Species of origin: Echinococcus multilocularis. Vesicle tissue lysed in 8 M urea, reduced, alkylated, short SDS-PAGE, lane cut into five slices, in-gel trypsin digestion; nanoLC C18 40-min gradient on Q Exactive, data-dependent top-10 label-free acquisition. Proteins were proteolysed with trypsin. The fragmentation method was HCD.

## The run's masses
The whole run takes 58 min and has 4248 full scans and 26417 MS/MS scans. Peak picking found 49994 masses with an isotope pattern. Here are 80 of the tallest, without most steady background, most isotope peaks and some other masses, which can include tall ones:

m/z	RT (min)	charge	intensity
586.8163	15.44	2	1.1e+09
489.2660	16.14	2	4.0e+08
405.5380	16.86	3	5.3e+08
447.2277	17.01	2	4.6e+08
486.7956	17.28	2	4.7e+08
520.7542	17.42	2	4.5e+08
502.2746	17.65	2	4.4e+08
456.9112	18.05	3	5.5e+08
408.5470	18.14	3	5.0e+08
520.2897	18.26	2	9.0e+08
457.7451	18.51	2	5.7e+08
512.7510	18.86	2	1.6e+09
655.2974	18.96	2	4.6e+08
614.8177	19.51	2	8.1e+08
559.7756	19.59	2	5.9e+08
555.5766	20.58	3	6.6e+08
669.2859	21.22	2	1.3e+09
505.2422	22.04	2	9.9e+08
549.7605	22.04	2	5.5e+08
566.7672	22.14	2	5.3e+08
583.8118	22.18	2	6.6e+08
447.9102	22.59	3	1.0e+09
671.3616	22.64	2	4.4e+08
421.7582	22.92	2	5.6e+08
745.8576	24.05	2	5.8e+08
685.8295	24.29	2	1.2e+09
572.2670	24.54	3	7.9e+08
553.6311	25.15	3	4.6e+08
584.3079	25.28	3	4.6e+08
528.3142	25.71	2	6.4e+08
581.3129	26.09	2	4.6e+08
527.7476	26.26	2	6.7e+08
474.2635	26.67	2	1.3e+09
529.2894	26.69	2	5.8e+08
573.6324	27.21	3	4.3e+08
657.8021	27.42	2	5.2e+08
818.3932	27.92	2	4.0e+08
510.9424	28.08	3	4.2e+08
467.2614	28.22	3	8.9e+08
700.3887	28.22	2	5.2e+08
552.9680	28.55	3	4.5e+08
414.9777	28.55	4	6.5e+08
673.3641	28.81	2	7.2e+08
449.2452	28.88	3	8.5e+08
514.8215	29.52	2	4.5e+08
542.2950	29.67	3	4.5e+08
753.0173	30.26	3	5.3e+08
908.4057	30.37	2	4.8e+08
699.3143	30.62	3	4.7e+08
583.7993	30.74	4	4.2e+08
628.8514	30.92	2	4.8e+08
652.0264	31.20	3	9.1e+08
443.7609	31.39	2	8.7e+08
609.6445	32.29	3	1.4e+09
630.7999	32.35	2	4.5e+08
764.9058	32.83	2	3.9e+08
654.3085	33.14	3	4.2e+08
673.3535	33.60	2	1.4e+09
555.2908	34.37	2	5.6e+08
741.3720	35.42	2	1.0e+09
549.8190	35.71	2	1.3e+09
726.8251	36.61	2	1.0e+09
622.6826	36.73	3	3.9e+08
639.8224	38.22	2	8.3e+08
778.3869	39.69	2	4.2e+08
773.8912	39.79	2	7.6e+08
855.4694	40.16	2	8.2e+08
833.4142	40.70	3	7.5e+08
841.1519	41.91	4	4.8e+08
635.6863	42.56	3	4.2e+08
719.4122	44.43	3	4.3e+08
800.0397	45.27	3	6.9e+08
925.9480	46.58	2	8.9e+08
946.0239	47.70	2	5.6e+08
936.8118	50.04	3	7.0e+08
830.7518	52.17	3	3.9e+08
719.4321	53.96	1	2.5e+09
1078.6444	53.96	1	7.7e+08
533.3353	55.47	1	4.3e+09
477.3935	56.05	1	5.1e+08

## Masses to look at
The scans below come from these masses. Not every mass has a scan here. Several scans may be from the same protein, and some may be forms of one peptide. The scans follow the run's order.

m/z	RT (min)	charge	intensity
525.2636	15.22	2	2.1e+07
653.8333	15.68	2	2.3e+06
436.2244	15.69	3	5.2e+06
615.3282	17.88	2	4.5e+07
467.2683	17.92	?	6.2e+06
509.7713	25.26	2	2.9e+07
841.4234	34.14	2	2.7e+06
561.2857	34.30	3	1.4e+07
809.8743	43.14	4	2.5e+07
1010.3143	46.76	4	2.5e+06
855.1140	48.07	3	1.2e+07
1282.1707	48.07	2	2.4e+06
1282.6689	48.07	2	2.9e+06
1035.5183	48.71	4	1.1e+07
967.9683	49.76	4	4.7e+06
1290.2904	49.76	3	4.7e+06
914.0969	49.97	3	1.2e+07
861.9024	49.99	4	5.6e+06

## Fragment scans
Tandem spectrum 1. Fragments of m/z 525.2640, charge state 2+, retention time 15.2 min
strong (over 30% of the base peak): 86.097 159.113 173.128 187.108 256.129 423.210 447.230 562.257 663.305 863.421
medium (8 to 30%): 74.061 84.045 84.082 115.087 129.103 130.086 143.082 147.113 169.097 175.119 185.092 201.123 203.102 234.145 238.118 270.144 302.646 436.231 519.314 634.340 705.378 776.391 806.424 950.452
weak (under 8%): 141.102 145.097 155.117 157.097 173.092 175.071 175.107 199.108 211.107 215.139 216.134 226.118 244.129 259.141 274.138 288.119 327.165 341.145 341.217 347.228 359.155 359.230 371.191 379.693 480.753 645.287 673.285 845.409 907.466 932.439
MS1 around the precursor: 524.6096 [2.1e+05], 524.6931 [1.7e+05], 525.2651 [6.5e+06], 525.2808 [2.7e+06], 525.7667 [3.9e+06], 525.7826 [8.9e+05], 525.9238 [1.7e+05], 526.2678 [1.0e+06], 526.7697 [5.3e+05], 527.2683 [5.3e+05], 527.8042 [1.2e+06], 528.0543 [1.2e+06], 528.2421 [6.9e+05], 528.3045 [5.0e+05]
Best match: VSSLTDGNTR (confidence 99%)
Protein: Programmed cell death 6 interacting protein (EmuJ_000997550, A0A068YG08)
Peak annotations:
- 74.061: immonium T
- 86.097: immonium L/I
- 159.113: a2
- 169.097: b2-H2O
- 173.128: int. SL-CO
- 175.071: int. SS
- 175.119: y1
- 187.108: b2
- 201.123: int. SL
- 215.139: int. LT
- 256.129: b3-H2O
- 259.141: y2-NH3
- 274.138: b3
- 379.693: y7-H2O²⁺
- 423.210: y8-H2O²⁺
- 447.230: y4
- 562.257: y5
- 663.305: y6
- 776.391: y7
- 845.409: y8-H2O
- 863.421: y8
- 932.439: y9-H2O
- 950.452: y9

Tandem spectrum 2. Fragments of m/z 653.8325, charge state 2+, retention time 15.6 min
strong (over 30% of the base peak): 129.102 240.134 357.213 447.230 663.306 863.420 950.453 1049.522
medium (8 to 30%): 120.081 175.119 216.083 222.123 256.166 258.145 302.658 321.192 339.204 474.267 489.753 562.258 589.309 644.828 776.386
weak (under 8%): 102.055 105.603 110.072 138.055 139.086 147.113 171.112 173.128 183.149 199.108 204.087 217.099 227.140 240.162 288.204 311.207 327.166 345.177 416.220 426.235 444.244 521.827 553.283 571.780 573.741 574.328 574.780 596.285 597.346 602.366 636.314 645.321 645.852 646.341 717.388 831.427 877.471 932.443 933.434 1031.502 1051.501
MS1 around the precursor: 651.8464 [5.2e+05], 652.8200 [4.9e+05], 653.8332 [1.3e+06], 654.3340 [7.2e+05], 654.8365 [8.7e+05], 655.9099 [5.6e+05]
Relative to scan 1, this peptide measures about 257.14 Da heavier. Shared peaks include that scan's y1, y4, y5, y6, y7, y8 and y9. Shifted by that mass: scan 1's b2 to 444.244 (b4 here).
Best match: EKVSSLTDGNTR (confidence 99%)
Protein: Programmed cell death 6 interacting protein (EmuJ_000997550, A0A068YG08)
Peak annotations:
- 102.055: a1
- 175.119: y1
- 240.134: b2-H2O
- 258.145: b2
- 339.204: b3-H2O
- 357.213: b3
- 426.235: b4-H2O
- 444.244: b4
- 447.230: y4
- 562.258: y5
- 589.309: y11²⁺
- 644.828: precursor-H2O²⁺
- 645.321: precursor-NH3²⁺
- 663.306: y6
- 776.386: y7
- 863.420: y8
- 932.443: y9-H2O
- 933.434: y9-NH3
- 950.453: y9
- 1031.502: b10
- 1049.522: y10

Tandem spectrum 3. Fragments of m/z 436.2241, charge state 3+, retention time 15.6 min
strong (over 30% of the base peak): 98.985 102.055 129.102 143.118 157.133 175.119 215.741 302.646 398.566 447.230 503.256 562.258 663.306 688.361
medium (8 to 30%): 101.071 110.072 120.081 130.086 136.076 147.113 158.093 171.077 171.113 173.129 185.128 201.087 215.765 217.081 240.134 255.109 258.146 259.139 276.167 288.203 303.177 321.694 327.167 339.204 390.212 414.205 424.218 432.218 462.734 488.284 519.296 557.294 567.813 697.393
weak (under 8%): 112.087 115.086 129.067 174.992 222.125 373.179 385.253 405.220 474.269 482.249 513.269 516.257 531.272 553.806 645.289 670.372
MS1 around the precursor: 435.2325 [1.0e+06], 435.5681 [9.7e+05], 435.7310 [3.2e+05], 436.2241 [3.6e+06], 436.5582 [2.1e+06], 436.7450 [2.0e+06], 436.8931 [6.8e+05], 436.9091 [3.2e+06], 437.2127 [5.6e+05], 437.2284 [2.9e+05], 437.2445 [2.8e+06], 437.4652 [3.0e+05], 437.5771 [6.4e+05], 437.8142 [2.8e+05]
The same neutral mass as scan 2, at another charge and at about the same time. The peaks in common include scan 2's b2, y1, y4, y5 and y6.
Best match: EKVSSLTDGNTR (confidence 99%)
Protein: Programmed cell death 6 interacting protein (EmuJ_000997550, A0A068YG08)
Peak annotations:
- 102.055: a1
- 112.087: immonium R-NH3
- 158.093: y1-NH3
- 175.119: y1
- 240.134: b2-H2O
- 258.146: b2
- 259.139: y2-NH3
- 276.167: y2
- 339.204: b3-H2O
- 373.179: y3-NH3
- 390.212: y3
- 432.218: y8²⁺
- 447.230: y4
- 513.269: b5-H2O
- 516.257: b10²⁺
- 531.272: b5
- 562.258: y5
- 645.289: y6-H2O
- 663.306: y6

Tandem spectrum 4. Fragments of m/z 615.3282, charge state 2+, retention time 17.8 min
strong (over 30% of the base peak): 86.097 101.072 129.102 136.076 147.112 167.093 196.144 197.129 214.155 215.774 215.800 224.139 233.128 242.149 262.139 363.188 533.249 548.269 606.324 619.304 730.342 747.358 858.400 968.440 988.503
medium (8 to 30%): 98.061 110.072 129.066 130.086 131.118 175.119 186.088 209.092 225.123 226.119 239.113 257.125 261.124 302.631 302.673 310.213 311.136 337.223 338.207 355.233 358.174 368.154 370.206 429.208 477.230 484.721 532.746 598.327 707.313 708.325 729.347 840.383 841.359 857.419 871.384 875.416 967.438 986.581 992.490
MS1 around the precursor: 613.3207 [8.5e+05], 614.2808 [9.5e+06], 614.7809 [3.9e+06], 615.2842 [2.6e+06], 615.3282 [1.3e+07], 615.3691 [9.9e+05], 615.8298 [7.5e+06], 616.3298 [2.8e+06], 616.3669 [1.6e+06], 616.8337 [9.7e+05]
Best match: QLLQQAGQTDK (confidence 99%)
Protein: Programmed cell death 6 interacting protein (EmuJ_000997550, A0A068YG08)
Peak annotations:
- 86.097: immonium L/I
- 101.072: a1
- 129.066: int. AG
- 129.102: y1-H2O
- 130.086: y1-NH3
- 147.112: y1
- 186.088: int. GQ
- 214.155: a2
- 224.139: b2-H2O
- 225.123: b2-NH3
- 242.149: b2
- 257.125: int. QQ
- 262.139: y2
- 337.223: b3-H2O
- 338.207: b3-NH3
- 355.233: b3
- 358.174: int. AGQT
- 363.188: y3
- 370.206: int. LQQ
- 429.208: y8-H2O²⁺
- 548.269: y5
- 606.324: precursor-H2O²⁺
- 619.304: y6
- 729.347: y7-H2O
- 747.358: y7
- 858.400: y8-NH3
- 875.416: y8
- 988.503: y9

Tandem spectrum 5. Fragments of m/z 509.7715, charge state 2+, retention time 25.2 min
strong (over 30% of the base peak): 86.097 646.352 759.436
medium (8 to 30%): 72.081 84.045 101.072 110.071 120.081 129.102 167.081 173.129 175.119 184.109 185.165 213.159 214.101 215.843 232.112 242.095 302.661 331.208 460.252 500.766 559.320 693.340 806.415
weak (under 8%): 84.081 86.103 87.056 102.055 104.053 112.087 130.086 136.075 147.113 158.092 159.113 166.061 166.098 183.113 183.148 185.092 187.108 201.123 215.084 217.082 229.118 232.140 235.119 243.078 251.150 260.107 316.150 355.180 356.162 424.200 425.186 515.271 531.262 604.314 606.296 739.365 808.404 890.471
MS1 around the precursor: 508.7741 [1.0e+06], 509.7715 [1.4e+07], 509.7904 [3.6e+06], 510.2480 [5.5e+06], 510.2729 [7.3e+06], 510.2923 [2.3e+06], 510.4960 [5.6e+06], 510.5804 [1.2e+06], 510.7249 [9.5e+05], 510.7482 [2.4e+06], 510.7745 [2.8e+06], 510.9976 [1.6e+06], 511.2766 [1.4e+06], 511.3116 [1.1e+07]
Best match: QMISVEVGR (confidence 99%)
Protein: Programmed cell death 6 interacting protein (EmuJ_000997550, A0A068YG08)
Peak annotations:
- 72.081: immonium V
- 84.045: immonium E-H2O
- 86.097: immonium L/I
- 101.072: a1
- 102.055: immonium E
- 104.053: immonium M
- 112.087: immonium R-NH3
- 158.092: y1-NH3
- 159.113: int. SV-CO
- 173.129: int. IS-CO
- 175.119: y1
- 183.113: int. IS-H2O
- 187.108: int. SV
- 201.123: int. IS
- 229.118: int. VE
- 232.112: a2
- 232.140: y2
- 242.095: b2-H2O
- 243.078: b2-NH3
- 260.107: b2
- 316.150: int. SVE
- 331.208: y3
- 355.180: b3-H2O
- 356.162: b3-NH3
- 460.252: y4
- 500.766: precursor-H2O²⁺
- 559.320: y5
- 646.352: y6
- 759.436: y7
- 890.471: y8

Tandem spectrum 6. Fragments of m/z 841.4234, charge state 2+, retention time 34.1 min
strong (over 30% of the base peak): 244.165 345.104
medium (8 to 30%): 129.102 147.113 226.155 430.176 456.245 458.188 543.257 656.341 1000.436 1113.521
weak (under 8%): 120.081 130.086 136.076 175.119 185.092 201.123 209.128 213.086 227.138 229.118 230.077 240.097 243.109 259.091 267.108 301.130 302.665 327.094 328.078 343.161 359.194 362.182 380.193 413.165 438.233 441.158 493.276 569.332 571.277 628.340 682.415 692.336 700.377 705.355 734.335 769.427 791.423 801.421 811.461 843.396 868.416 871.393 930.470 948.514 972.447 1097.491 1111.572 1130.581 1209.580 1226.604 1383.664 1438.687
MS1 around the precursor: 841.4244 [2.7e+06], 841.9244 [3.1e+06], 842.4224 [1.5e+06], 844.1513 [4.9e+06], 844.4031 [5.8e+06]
Best match: DNDLIYHEIIPDPK (confidence 99%)
Protein: Programmed cell death 6 interacting protein (EmuJ_000997550, A0A068YG08)
Peak annotations:
- 129.102: y1-H2O
- 130.086: y1-NH3
- 136.076: immonium Y
- 147.113: y1
- 185.092: int. PD-CO
- 201.123: int. DL-CO
- 213.086: int. PD
- 226.155: y2-H2O
- 227.138: y2-NH3
- 229.118: int. DL
- 230.077: b2
- 244.165: y2
- 267.108: int. HE
- 301.130: int. YH
- 327.094: b3-H2O
- 328.078: b3-NH3
- 343.161: int. NDL
- 345.104: b3
- 359.194: y3
- 362.182: int. HEI-H2O
- 380.193: int. HEI
- 438.233: y4-H2O
- 441.158: b4-NH3
- 456.245: y4
- 458.188: b4
- 493.276: int. HEII
- 543.257: int. IYHE
- 569.332: y5
- 571.277: b5
- 682.415: y6
- 734.335: b6
- 811.461: y7
- 843.396: a7
- 871.393: b7
- 948.514: y8
- 972.447: a8
- 1000.436: b8
- 1111.572: y9
- 1113.521: b9
- 1209.580: b10-NH3
- 1226.604: b10
- 1438.687: b12

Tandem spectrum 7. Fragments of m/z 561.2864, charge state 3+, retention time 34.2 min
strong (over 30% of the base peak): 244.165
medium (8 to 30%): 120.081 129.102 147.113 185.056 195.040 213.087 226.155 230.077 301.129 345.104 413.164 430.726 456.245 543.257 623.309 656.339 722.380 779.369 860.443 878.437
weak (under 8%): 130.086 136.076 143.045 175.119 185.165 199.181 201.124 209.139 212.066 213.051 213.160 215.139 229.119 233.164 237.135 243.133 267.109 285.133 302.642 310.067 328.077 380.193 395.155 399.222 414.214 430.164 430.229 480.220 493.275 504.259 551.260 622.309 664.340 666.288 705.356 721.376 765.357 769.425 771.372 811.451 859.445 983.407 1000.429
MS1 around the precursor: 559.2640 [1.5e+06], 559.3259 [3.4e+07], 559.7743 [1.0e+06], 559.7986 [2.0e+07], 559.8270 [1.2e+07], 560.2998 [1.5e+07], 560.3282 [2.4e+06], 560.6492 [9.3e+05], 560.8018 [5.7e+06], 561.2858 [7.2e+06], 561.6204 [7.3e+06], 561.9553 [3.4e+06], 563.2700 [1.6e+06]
Same neutral mass as scan 6, at another charge and at about the same time. Recurring here: that scan's b2, b3, b8, y1, y2, y4 and y7.
Best match: DNDLIYHEIIPDPK (confidence 99%)
Protein: Programmed cell death 6 interacting protein (EmuJ_000997550, A0A068YG08)
Peak annotations:
- 129.102: y1-H2O
- 130.086: y1-NH3
- 136.076: immonium Y
- 147.113: y1
- 212.066: b2-H2O
- 213.051: b2-NH3
- 226.155: y2-H2O
- 230.077: b2
- 244.165: y2
- 328.077: b3-NH3
- 345.104: b3
- 380.193: int. HEI
- 414.214: int. IYH
- 456.245: y4
- 493.275: int. HEII
- 543.257: int. IYHE
- 811.451: y7
- 983.407: b8-NH3
- 1000.429: b8

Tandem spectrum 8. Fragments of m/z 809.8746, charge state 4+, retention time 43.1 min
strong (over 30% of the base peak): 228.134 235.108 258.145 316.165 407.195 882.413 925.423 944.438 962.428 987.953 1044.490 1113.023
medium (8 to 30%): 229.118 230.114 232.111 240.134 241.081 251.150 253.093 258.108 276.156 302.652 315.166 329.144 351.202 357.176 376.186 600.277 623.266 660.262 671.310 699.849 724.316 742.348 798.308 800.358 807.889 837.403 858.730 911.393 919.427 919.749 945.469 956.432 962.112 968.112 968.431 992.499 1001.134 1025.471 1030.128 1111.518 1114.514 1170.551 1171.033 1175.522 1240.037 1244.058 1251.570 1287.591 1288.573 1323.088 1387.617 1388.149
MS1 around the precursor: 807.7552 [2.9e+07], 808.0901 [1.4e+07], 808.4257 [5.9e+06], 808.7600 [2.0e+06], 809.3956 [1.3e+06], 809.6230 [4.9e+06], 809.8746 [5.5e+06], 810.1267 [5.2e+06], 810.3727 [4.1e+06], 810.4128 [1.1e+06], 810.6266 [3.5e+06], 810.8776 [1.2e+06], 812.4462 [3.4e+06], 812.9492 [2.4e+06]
Best match: FSVQEASFDHLSGSESELREYITSEMEK picked at isotope +1 (confidence 98%)
Protein: Programmed cell death 6 interacting protein (EmuJ_000997550, A0A068YG08)
Peak annotations:
- 228.134: int. VQ
- 230.114: int. QE-CO
- 235.108: b2
- 251.150: int. HL
- 253.093: int. DH
- 258.108: int. QE
- 258.145: y2-H2O
- 276.156: y2
- 315.166: int. SVQ
- 316.165: b3-H2O
- 329.144: int. QEA
- 357.176: int. VQE
- 407.195: y3
- 623.266: y5
- 699.849: y11²⁺
- 724.316: y6
- 742.348: y19³⁺
- 800.358: b21³⁺
- 807.889: y13²⁺
- 837.403: y7
- 858.730: y22³⁺
- 882.413: y23³⁺
- 925.423: y24³⁺
- 944.438: y16²⁺
- 968.112: y25³⁺
- 987.953: y17²⁺
- 1001.134: y26³⁺
- 1030.128: y27³⁺
- 1044.490: y18²⁺
- 1111.518: y9-H2O
- 1113.023: y19²⁺
- 1170.551: y20²⁺
- 1244.058: y21²⁺
- 1287.591: y22²⁺
- 1323.088: y23²⁺
- 1387.617: y24²⁺

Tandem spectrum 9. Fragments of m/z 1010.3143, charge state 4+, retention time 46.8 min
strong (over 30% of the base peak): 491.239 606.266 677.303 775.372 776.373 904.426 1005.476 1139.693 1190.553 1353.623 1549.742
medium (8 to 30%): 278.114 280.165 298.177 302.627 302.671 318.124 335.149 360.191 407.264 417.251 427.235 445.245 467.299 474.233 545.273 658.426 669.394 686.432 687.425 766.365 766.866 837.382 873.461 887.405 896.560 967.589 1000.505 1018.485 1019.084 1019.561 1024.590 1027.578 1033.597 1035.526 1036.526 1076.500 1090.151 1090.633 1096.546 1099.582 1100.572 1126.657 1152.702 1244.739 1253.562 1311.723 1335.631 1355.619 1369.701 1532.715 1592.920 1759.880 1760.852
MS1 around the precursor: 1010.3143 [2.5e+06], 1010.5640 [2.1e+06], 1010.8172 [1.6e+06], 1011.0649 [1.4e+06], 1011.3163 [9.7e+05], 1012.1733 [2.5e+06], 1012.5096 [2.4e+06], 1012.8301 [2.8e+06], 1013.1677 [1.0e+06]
Best match: KLPVTFPLAGKPPKELFTTLVPIPVYNATQVADGVC(cam)R picked at isotope +1 (confidence 99%)
Protein: Programmed cell death 6 interacting protein (EmuJ_000997550, A0A068YG08)
Peak annotations:
- 278.114: int. YN
- 280.165: int. PVT-H2O
- 298.177: int. PVT
- 318.124: y2-NH3
- 335.149: y2
- 360.191: int. PVY
- 407.264: int. VPIP
- 445.245: int. PVTF
- 467.299: int. PLAGK
- 474.233: int. PVYN
- 491.239: y4
- 545.273: int. PVYNA
- 606.266: y5
- 658.426: a6
- 669.394: b6-NH3
- 677.303: y6
- 686.432: b6
- 766.365: y14-H2O²⁺
- 766.866: y14-NH3²⁺
- 775.372: y14²⁺
- 776.373: y7
- 887.405: y8-NH3
- 896.560: b8
- 904.426: y8
- 967.589: b9
- 1005.476: y9
- 1024.590: b19-H2O²⁺
- 1033.597: b19²⁺
- 1076.500: y10
- 1090.151: b20²⁺
- 1139.693: b21²⁺
- 1152.702: b11
- 1190.553: y11
- 1244.739: b23²⁺
- 1335.631: y12-H2O
- 1353.623: y12
- 1532.715: y14-NH3
- 1549.742: y14
- 1759.880: y16

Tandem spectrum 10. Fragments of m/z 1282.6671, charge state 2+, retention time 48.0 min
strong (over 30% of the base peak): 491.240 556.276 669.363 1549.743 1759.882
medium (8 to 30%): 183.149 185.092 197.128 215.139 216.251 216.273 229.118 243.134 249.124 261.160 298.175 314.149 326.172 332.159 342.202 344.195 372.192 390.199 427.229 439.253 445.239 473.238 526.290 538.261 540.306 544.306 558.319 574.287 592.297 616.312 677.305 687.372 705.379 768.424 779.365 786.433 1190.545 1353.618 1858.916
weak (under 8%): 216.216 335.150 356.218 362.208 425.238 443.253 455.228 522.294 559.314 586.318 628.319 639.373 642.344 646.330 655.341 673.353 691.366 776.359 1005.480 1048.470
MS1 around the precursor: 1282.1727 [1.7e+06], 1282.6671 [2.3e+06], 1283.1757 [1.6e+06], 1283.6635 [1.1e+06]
Best match: ELFTTLVPIPVYNATQVADGVC(cam)R picked at isotope +1 (confidence 99%)
Protein: Programmed cell death 6 interacting protein (EmuJ_000997550, A0A068YG08)
Peak annotations:
- 197.128: int. VP
- 215.139: a2
- 243.134: b2
- 249.124: int. FT
- 261.160: int. LF
- 335.150: y2
- 362.208: a3
- 372.192: b3-H2O
- 390.199: b3
- 473.238: b4-H2O
- 491.240: y4
- 574.287: b5-H2O
- 592.297: b5
- 677.305: y6
- 687.372: b6-H2O
- 705.379: b6
- 776.359: y7
- 786.433: b7-H2O
- 1005.480: y9
- 1190.545: y11
- 1353.618: y12
- 1549.743: y14
- 1759.882: y16
- 1858.916: y17

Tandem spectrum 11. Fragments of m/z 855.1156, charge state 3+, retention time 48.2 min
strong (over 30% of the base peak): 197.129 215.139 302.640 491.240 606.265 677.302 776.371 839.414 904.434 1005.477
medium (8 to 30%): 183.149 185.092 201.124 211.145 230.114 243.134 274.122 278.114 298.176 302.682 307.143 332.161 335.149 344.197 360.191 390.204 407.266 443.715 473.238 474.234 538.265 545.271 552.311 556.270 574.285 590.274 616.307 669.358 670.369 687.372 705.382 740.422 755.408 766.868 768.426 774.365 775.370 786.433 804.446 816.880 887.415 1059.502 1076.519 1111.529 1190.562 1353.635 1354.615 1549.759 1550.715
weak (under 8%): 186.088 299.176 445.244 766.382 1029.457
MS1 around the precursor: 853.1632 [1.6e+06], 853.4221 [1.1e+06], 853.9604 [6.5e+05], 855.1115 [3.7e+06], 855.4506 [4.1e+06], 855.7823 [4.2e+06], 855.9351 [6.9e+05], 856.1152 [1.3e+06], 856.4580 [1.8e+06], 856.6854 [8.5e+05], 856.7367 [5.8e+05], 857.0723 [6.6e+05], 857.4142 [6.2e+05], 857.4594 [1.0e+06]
Best match: ELFTTLVPIPVYNATQVADGVC(cam)R (confidence 99%)
Protein: Programmed cell death 6 interacting protein (EmuJ_000997550, A0A068YG08)
Peak annotations:
- 183.149: int. PI-CO
- 186.088: int. NA
- 197.129: int. VP
- 211.145: int. PI
- 215.139: a2
- 230.114: int. TQ
- 243.134: b2
- 278.114: int. YN
- 335.149: y2
- 360.191: int. PVY
- 390.204: b3
- 407.266: int. VPIP
- 443.715: y8-H2O²⁺
- 473.238: b4-H2O
- 474.234: int. PVYN
- 491.240: y4
- 545.271: int. PVYNA
- 574.285: b5-H2O
- 606.265: y5
- 677.302: y6
- 687.372: b6-H2O
- 705.382: b6
- 766.382: y14-H2O²⁺
- 766.868: y14-NH3²⁺
- 775.370: y14²⁺
- 776.371: y7
- 786.433: b7-H2O
- 804.446: b7
- 887.415: y8-NH3
- 904.434: y8
- 1005.477: y9
- 1059.502: y10-NH3
- 1076.519: y10
- 1190.562: y11
- 1353.635: y12
- 1549.759: y14

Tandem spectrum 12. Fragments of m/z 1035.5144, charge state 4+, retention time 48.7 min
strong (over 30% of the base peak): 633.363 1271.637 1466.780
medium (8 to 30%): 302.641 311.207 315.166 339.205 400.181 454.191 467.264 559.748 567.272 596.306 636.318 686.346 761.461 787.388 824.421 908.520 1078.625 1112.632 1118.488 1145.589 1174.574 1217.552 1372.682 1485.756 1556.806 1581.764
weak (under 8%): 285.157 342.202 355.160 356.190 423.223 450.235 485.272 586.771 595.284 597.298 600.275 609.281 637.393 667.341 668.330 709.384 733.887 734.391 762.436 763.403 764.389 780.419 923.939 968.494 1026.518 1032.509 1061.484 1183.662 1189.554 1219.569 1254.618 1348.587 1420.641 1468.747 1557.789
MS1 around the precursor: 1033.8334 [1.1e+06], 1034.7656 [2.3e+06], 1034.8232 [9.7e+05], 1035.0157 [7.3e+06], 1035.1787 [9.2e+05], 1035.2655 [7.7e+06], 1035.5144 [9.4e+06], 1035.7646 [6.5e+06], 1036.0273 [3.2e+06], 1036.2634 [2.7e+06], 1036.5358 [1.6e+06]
Best match: LREATDTC(cam)NGVMASLNLPAAVQEIDGSEDAVFKPLFEK picked at isotope +3 (confidence 85%)
Protein: Programmed cell death 6 interacting protein (EmuJ_000997550, A0A068YG08)
Peak annotations:
- 315.166: int. SLN
- 339.205: int. PAAV
- 423.223: y3
- 467.264: int. PAAVQ
- 559.748: b10²⁺
- 596.306: int. PAAVQE
- 600.275: b11-H2O²⁺
- 609.281: b11²⁺
- 633.363: y5
- 668.330: b6-H2O
- 686.346: b6
- 733.887: y13²⁺
- 734.391: y13²⁺ 13C
- 761.461: y6
- 787.388: b7
- 908.520: y7
- 923.939: b17²⁺
- 1061.484: b9
- 1078.625: y9
- 1118.488: b10
- 1145.589: y21²⁺
- 1189.554: a11
- 1217.552: b11
- 1348.587: b12
- 1466.780: y13
- 1581.764: y14

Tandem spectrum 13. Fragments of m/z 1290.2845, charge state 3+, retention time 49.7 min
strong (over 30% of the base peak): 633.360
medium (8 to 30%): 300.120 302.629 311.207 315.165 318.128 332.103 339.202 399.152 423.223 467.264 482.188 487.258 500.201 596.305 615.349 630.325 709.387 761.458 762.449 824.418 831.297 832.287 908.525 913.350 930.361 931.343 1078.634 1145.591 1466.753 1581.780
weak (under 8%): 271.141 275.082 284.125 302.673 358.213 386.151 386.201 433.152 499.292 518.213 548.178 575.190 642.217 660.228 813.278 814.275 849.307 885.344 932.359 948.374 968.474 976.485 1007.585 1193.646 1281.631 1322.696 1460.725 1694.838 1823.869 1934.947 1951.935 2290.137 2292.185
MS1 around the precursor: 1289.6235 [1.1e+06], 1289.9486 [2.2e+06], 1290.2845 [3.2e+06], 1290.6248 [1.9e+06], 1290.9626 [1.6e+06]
Best match: EATDTC(cam)NGVMASLN(deam)LPAAVQEIDGSEDAVFKPLFEK picked at isotope +1 (confidence 80%); EATDTC(cam)NGVMASLNLPAAVQEIDGSEDAVFKPLFEK picked at isotope +2 (confidence 10%)
Protein: Programmed cell death 6 interacting protein (EmuJ_000997550, A0A068YG08)
Peak annotations (top candidate):
- 271.141: int. NGV
- 275.082: int. C(cam)N
- 284.125: b3-H2O
- 300.120: int. TDT-H2O
- 318.128: int. TDT
- 332.103: int. C(cam)NG
- 339.202: int. PAAV
- 358.213: int. PLF
- 399.152: b4-H2O
- 423.223: y3
- 433.152: int. TC(cam)NG
- 467.264: int. PAAVQ
- 487.258: int. PLFE
- 500.201: b5-H2O
- 518.213: b5
- 596.305: int. PAAVQE
- 615.349: y5-H2O
- 633.360: y5
- 660.228: b6-H2O
- 761.458: y6
- 831.297: b8-H2O
- 832.287: b8-NH3
- 849.307: b8
- 908.525: y7
- 930.361: b9-H2O
- 931.343: b9-NH3
- 948.374: b9
- 976.485: y17²⁺
- 1007.585: y8
- 1078.634: y9
- 1145.591: y21²⁺
- 1193.646: y10
- 1322.696: y11
- 1460.725: y27²⁺
- 1466.753: y13
- 1581.780: y14
- 1694.838: y15
- 1934.947: y17-NH3
- 1951.935: y17
- 2290.137: y21

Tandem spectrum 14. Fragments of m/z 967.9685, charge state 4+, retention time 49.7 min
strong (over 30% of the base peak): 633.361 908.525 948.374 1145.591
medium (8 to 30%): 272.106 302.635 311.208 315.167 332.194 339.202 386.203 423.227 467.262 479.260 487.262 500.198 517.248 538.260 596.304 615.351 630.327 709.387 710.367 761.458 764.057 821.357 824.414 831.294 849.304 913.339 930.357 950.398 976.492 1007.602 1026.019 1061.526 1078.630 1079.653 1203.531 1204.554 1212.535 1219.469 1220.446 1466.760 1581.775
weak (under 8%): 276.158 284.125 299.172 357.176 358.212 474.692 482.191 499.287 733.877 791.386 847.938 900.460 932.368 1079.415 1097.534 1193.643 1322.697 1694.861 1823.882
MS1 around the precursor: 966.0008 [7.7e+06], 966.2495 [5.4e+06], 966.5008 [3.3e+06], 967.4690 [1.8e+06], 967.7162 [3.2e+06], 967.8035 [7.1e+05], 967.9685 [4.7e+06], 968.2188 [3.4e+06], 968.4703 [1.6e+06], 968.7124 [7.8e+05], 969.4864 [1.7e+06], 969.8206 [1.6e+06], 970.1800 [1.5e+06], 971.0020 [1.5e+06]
Best match: EATDTC(cam)NGVMASLNLPAAVQEIDGSEDAVFKPLFEK picked at isotope +2 (confidence 95%)
Protein: Programmed cell death 6 interacting protein (EmuJ_000997550, A0A068YG08)
Peak annotations:
- 276.158: y2
- 284.125: b3-H2O
- 299.172: int. AVQ
- 315.167: int. SLN
- 339.202: int. PAAV
- 357.176: int. VQE
- 358.212: int. PLF
- 386.203: int. ASLN
- 423.227: y3
- 467.262: int. PAAVQ
- 500.198: b5-H2O
- 596.304: int. PAAVQE
- 615.351: y5-H2O
- 633.361: y5
- 733.877: y13²⁺
- 761.458: y6
- 764.057: y21³⁺
- 791.386: y14²⁺
- 831.294: b8-H2O
- 847.938: y15²⁺
- 849.304: b8
- 908.525: y7
- 930.357: b9-H2O
- 948.374: b9
- 976.492: y17²⁺
- 1007.602: y8
- 1026.019: y18²⁺
- 1061.526: y19²⁺
- 1078.630: y9
- 1079.415: b10
- 1145.591: y21²⁺
- 1193.643: y10
- 1219.469: b12-H2O
- 1220.446: b12-NH3
- 1322.697: y11
- 1466.760: y13
- 1581.775: y14
- 1694.861: y15
- 1823.882: y16

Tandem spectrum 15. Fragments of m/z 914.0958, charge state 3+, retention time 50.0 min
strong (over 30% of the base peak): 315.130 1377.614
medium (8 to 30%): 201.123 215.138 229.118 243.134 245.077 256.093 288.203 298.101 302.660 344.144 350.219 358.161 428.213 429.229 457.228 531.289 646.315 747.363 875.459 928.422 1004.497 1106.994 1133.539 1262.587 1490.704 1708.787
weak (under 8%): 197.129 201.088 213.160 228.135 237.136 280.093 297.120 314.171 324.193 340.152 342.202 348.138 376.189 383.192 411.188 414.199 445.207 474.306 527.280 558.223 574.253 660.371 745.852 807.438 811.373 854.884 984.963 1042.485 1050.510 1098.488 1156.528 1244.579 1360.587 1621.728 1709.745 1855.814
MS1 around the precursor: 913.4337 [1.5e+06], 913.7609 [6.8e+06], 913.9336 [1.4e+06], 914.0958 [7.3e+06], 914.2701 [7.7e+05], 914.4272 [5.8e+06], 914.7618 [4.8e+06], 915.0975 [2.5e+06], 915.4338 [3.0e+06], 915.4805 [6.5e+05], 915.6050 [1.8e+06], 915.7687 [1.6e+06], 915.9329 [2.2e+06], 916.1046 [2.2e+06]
Best match: NAEIVEDIFSMIDEEEKTDNELR picked at isotope +1 (confidence 99%)
Protein: Programmed cell death 6 interacting protein (EmuJ_000997550, A0A068YG08)
Peak annotations:
- 201.088: int. AE
- 201.123: int. VE-CO
- 213.160: int. IV
- 215.138: int. EI-CO
- 229.118: int. VE
- 243.134: int. EI
- 245.077: int. ED
- 288.203: y2
- 297.120: b3-H2O
- 298.101: b3-NH3
- 314.171: int. AEI
- 315.130: b3
- 324.193: int. EIV-H2O
- 340.152: int. EDI-H2O
- 342.202: int. EIV
- 344.144: int. VED
- 358.161: int. EDI
- 376.189: int. DIF
- 411.188: b4-NH3
- 428.213: b4
- 429.229: y7-H2O²⁺
- 457.228: int. IVED
- 527.280: b5
- 531.289: y4
- 646.315: y5
- 745.852: y12²⁺
- 747.363: y6
- 811.373: y13²⁺
- 854.884: y14²⁺
- 875.459: y7
- 928.422: y15²⁺
- 984.963: y16²⁺
- 1004.497: y8
- 1042.485: y17²⁺
- 1098.488: y18-NH3²⁺
- 1106.994: y18²⁺
- 1133.539: y9
- 1156.528: y19²⁺
- 1244.579: y10-H2O
- 1262.587: y10
- 1360.587: y11-NH3
- 1377.614: y11
- 1490.704: y12
- 1621.728: y13
- 1708.787: y14

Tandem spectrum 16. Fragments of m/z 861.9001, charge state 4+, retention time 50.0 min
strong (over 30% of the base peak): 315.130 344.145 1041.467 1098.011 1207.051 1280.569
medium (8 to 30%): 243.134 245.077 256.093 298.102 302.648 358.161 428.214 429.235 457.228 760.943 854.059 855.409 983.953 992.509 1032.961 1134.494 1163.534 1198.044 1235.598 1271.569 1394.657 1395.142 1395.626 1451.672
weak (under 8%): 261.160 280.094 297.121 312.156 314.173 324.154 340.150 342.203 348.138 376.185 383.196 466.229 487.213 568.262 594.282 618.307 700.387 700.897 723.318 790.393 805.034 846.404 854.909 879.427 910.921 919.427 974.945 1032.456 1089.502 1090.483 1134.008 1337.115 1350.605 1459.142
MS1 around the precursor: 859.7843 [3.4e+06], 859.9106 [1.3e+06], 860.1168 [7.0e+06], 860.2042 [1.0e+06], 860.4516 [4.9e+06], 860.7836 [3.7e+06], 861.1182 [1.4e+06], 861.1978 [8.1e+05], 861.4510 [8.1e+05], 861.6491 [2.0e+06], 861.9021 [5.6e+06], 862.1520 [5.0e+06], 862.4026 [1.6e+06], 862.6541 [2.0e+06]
Best match: NAEIVEDIFSMIDEEEKTDNELREQFGDK picked at isotope +1 (confidence 99%)
Protein: Programmed cell death 6 interacting protein (EmuJ_000997550, A0A068YG08)
Peak annotations:
- 243.134: int. EI
- 245.077: int. ED
- 261.160: int. IF
- 297.121: b3-H2O
- 298.102: b3-NH3
- 314.173: int. AEI
- 315.130: b3
- 340.150: int. EDI-H2O
- 342.203: int. EIV
- 344.145: int. VED
- 358.161: int. EDI
- 376.185: int. DIF
- 428.214: b4
- 457.228: int. IVED
- 466.229: y4
- 594.282: y5
- 618.307: y10²⁺
- 723.318: y6
- 790.393: y13²⁺
- 805.034: y20³⁺
- 846.404: y14-NH3²⁺
- 854.059: y21³⁺
- 854.909: y14²⁺
- 855.409: y14²⁺ 13C
- 879.427: y7
- 910.921: y15-NH3²⁺
- 919.427: y15²⁺
- 974.945: y16-H2O²⁺
- 983.953: y16²⁺
- 992.509: y8
- 1032.456: y17-H2O²⁺
- 1032.961: y17-NH3²⁺
- 1041.467: y17²⁺
- 1089.502: y18-NH3²⁺
- 1098.011: y18²⁺
- 1163.534: y19²⁺
- 1198.044: y20-H2O²⁺
- 1207.051: y20²⁺
- 1235.598: y10
- 1271.569: y21-H2O²⁺
- 1280.569: y21²⁺
- 1337.115: y22²⁺
- 1350.605: y11
- 1394.657: y23²⁺
- 1451.672: y12
- 1459.142: y24²⁺

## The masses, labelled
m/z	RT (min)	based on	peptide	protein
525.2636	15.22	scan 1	VSSLTDGNTR	Programmed cell death 6 interacting protein (A0A068YG08)
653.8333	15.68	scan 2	EKVSSLTDGNTR	Programmed cell death 6 interacting protein (A0A068YG08)
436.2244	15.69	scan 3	EKVSSLTDGNTR	Programmed cell death 6 interacting protein (A0A068YG08)
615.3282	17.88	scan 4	QLLQQAGQTDK	Programmed cell death 6 interacting protein (A0A068YG08)
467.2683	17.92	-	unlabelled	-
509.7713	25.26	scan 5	QMISVEVGR	Programmed cell death 6 interacting protein (A0A068YG08)
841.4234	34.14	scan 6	DNDLIYHEIIPDPK	Programmed cell death 6 interacting protein (A0A068YG08)
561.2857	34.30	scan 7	DNDLIYHEIIPDPK	Programmed cell death 6 interacting protein (A0A068YG08)
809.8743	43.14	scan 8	FSVQEASFDHLSGSESELREYITSEMEK picked at isotope +1	Programmed cell death 6 interacting protein (A0A068YG08)
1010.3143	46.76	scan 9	KLPVTFPLAGKPPKELFTTLVPIPVYNATQVADGVC(cam)R picked at isotope +1	Programmed cell death 6 interacting protein (A0A068YG08)
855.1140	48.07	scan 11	ELFTTLVPIPVYNATQVADGVC(cam)R	Programmed cell death 6 interacting protein (A0A068YG08)
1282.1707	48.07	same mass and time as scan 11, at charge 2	ELFTTLVPIPVYNATQVADGVC(cam)R	Programmed cell death 6 interacting protein (A0A068YG08)
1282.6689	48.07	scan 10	ELFTTLVPIPVYNATQVADGVC(cam)R picked at isotope +1	Programmed cell death 6 interacting protein (A0A068YG08)
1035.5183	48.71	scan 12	LREATDTC(cam)NGVMASLNLPAAVQEIDGSEDAVFKPLFEK picked at isotope +3	Programmed cell death 6 interacting protein (A0A068YG08)
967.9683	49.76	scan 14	EATDTC(cam)NGVMASLNLPAAVQEIDGSEDAVFKPLFEK picked at isotope +2	Programmed cell death 6 interacting protein (A0A068YG08)
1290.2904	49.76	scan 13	EATDTC(cam)NGVMASLN(deam)LPAAVQEIDGSEDAVFKPLFEK picked at isotope +1 (uncertain)	Programmed cell death 6 interacting protein (A0A068YG08)
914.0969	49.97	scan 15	NAEIVEDIFSMIDEEEKTDNELR picked at isotope +1	Programmed cell death 6 interacting protein (A0A068YG08)
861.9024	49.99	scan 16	NAEIVEDIFSMIDEEEKTDNELREQFGDK picked at isotope +1	Programmed cell death 6 interacting protein (A0A068YG08)

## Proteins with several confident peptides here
- Scans 1, 2, 3, 4, 5, 6, 7, 8, 9, 10, 11, 12, 13, 14, 15 and 16: 12 peptides of Programmed cell death 6 interacting protein (EmuJ_000997550, A0A068YG08). These scans cover residues 309-322, 335-418, 433-473, 495-505 and 511-538 of its 813 residues.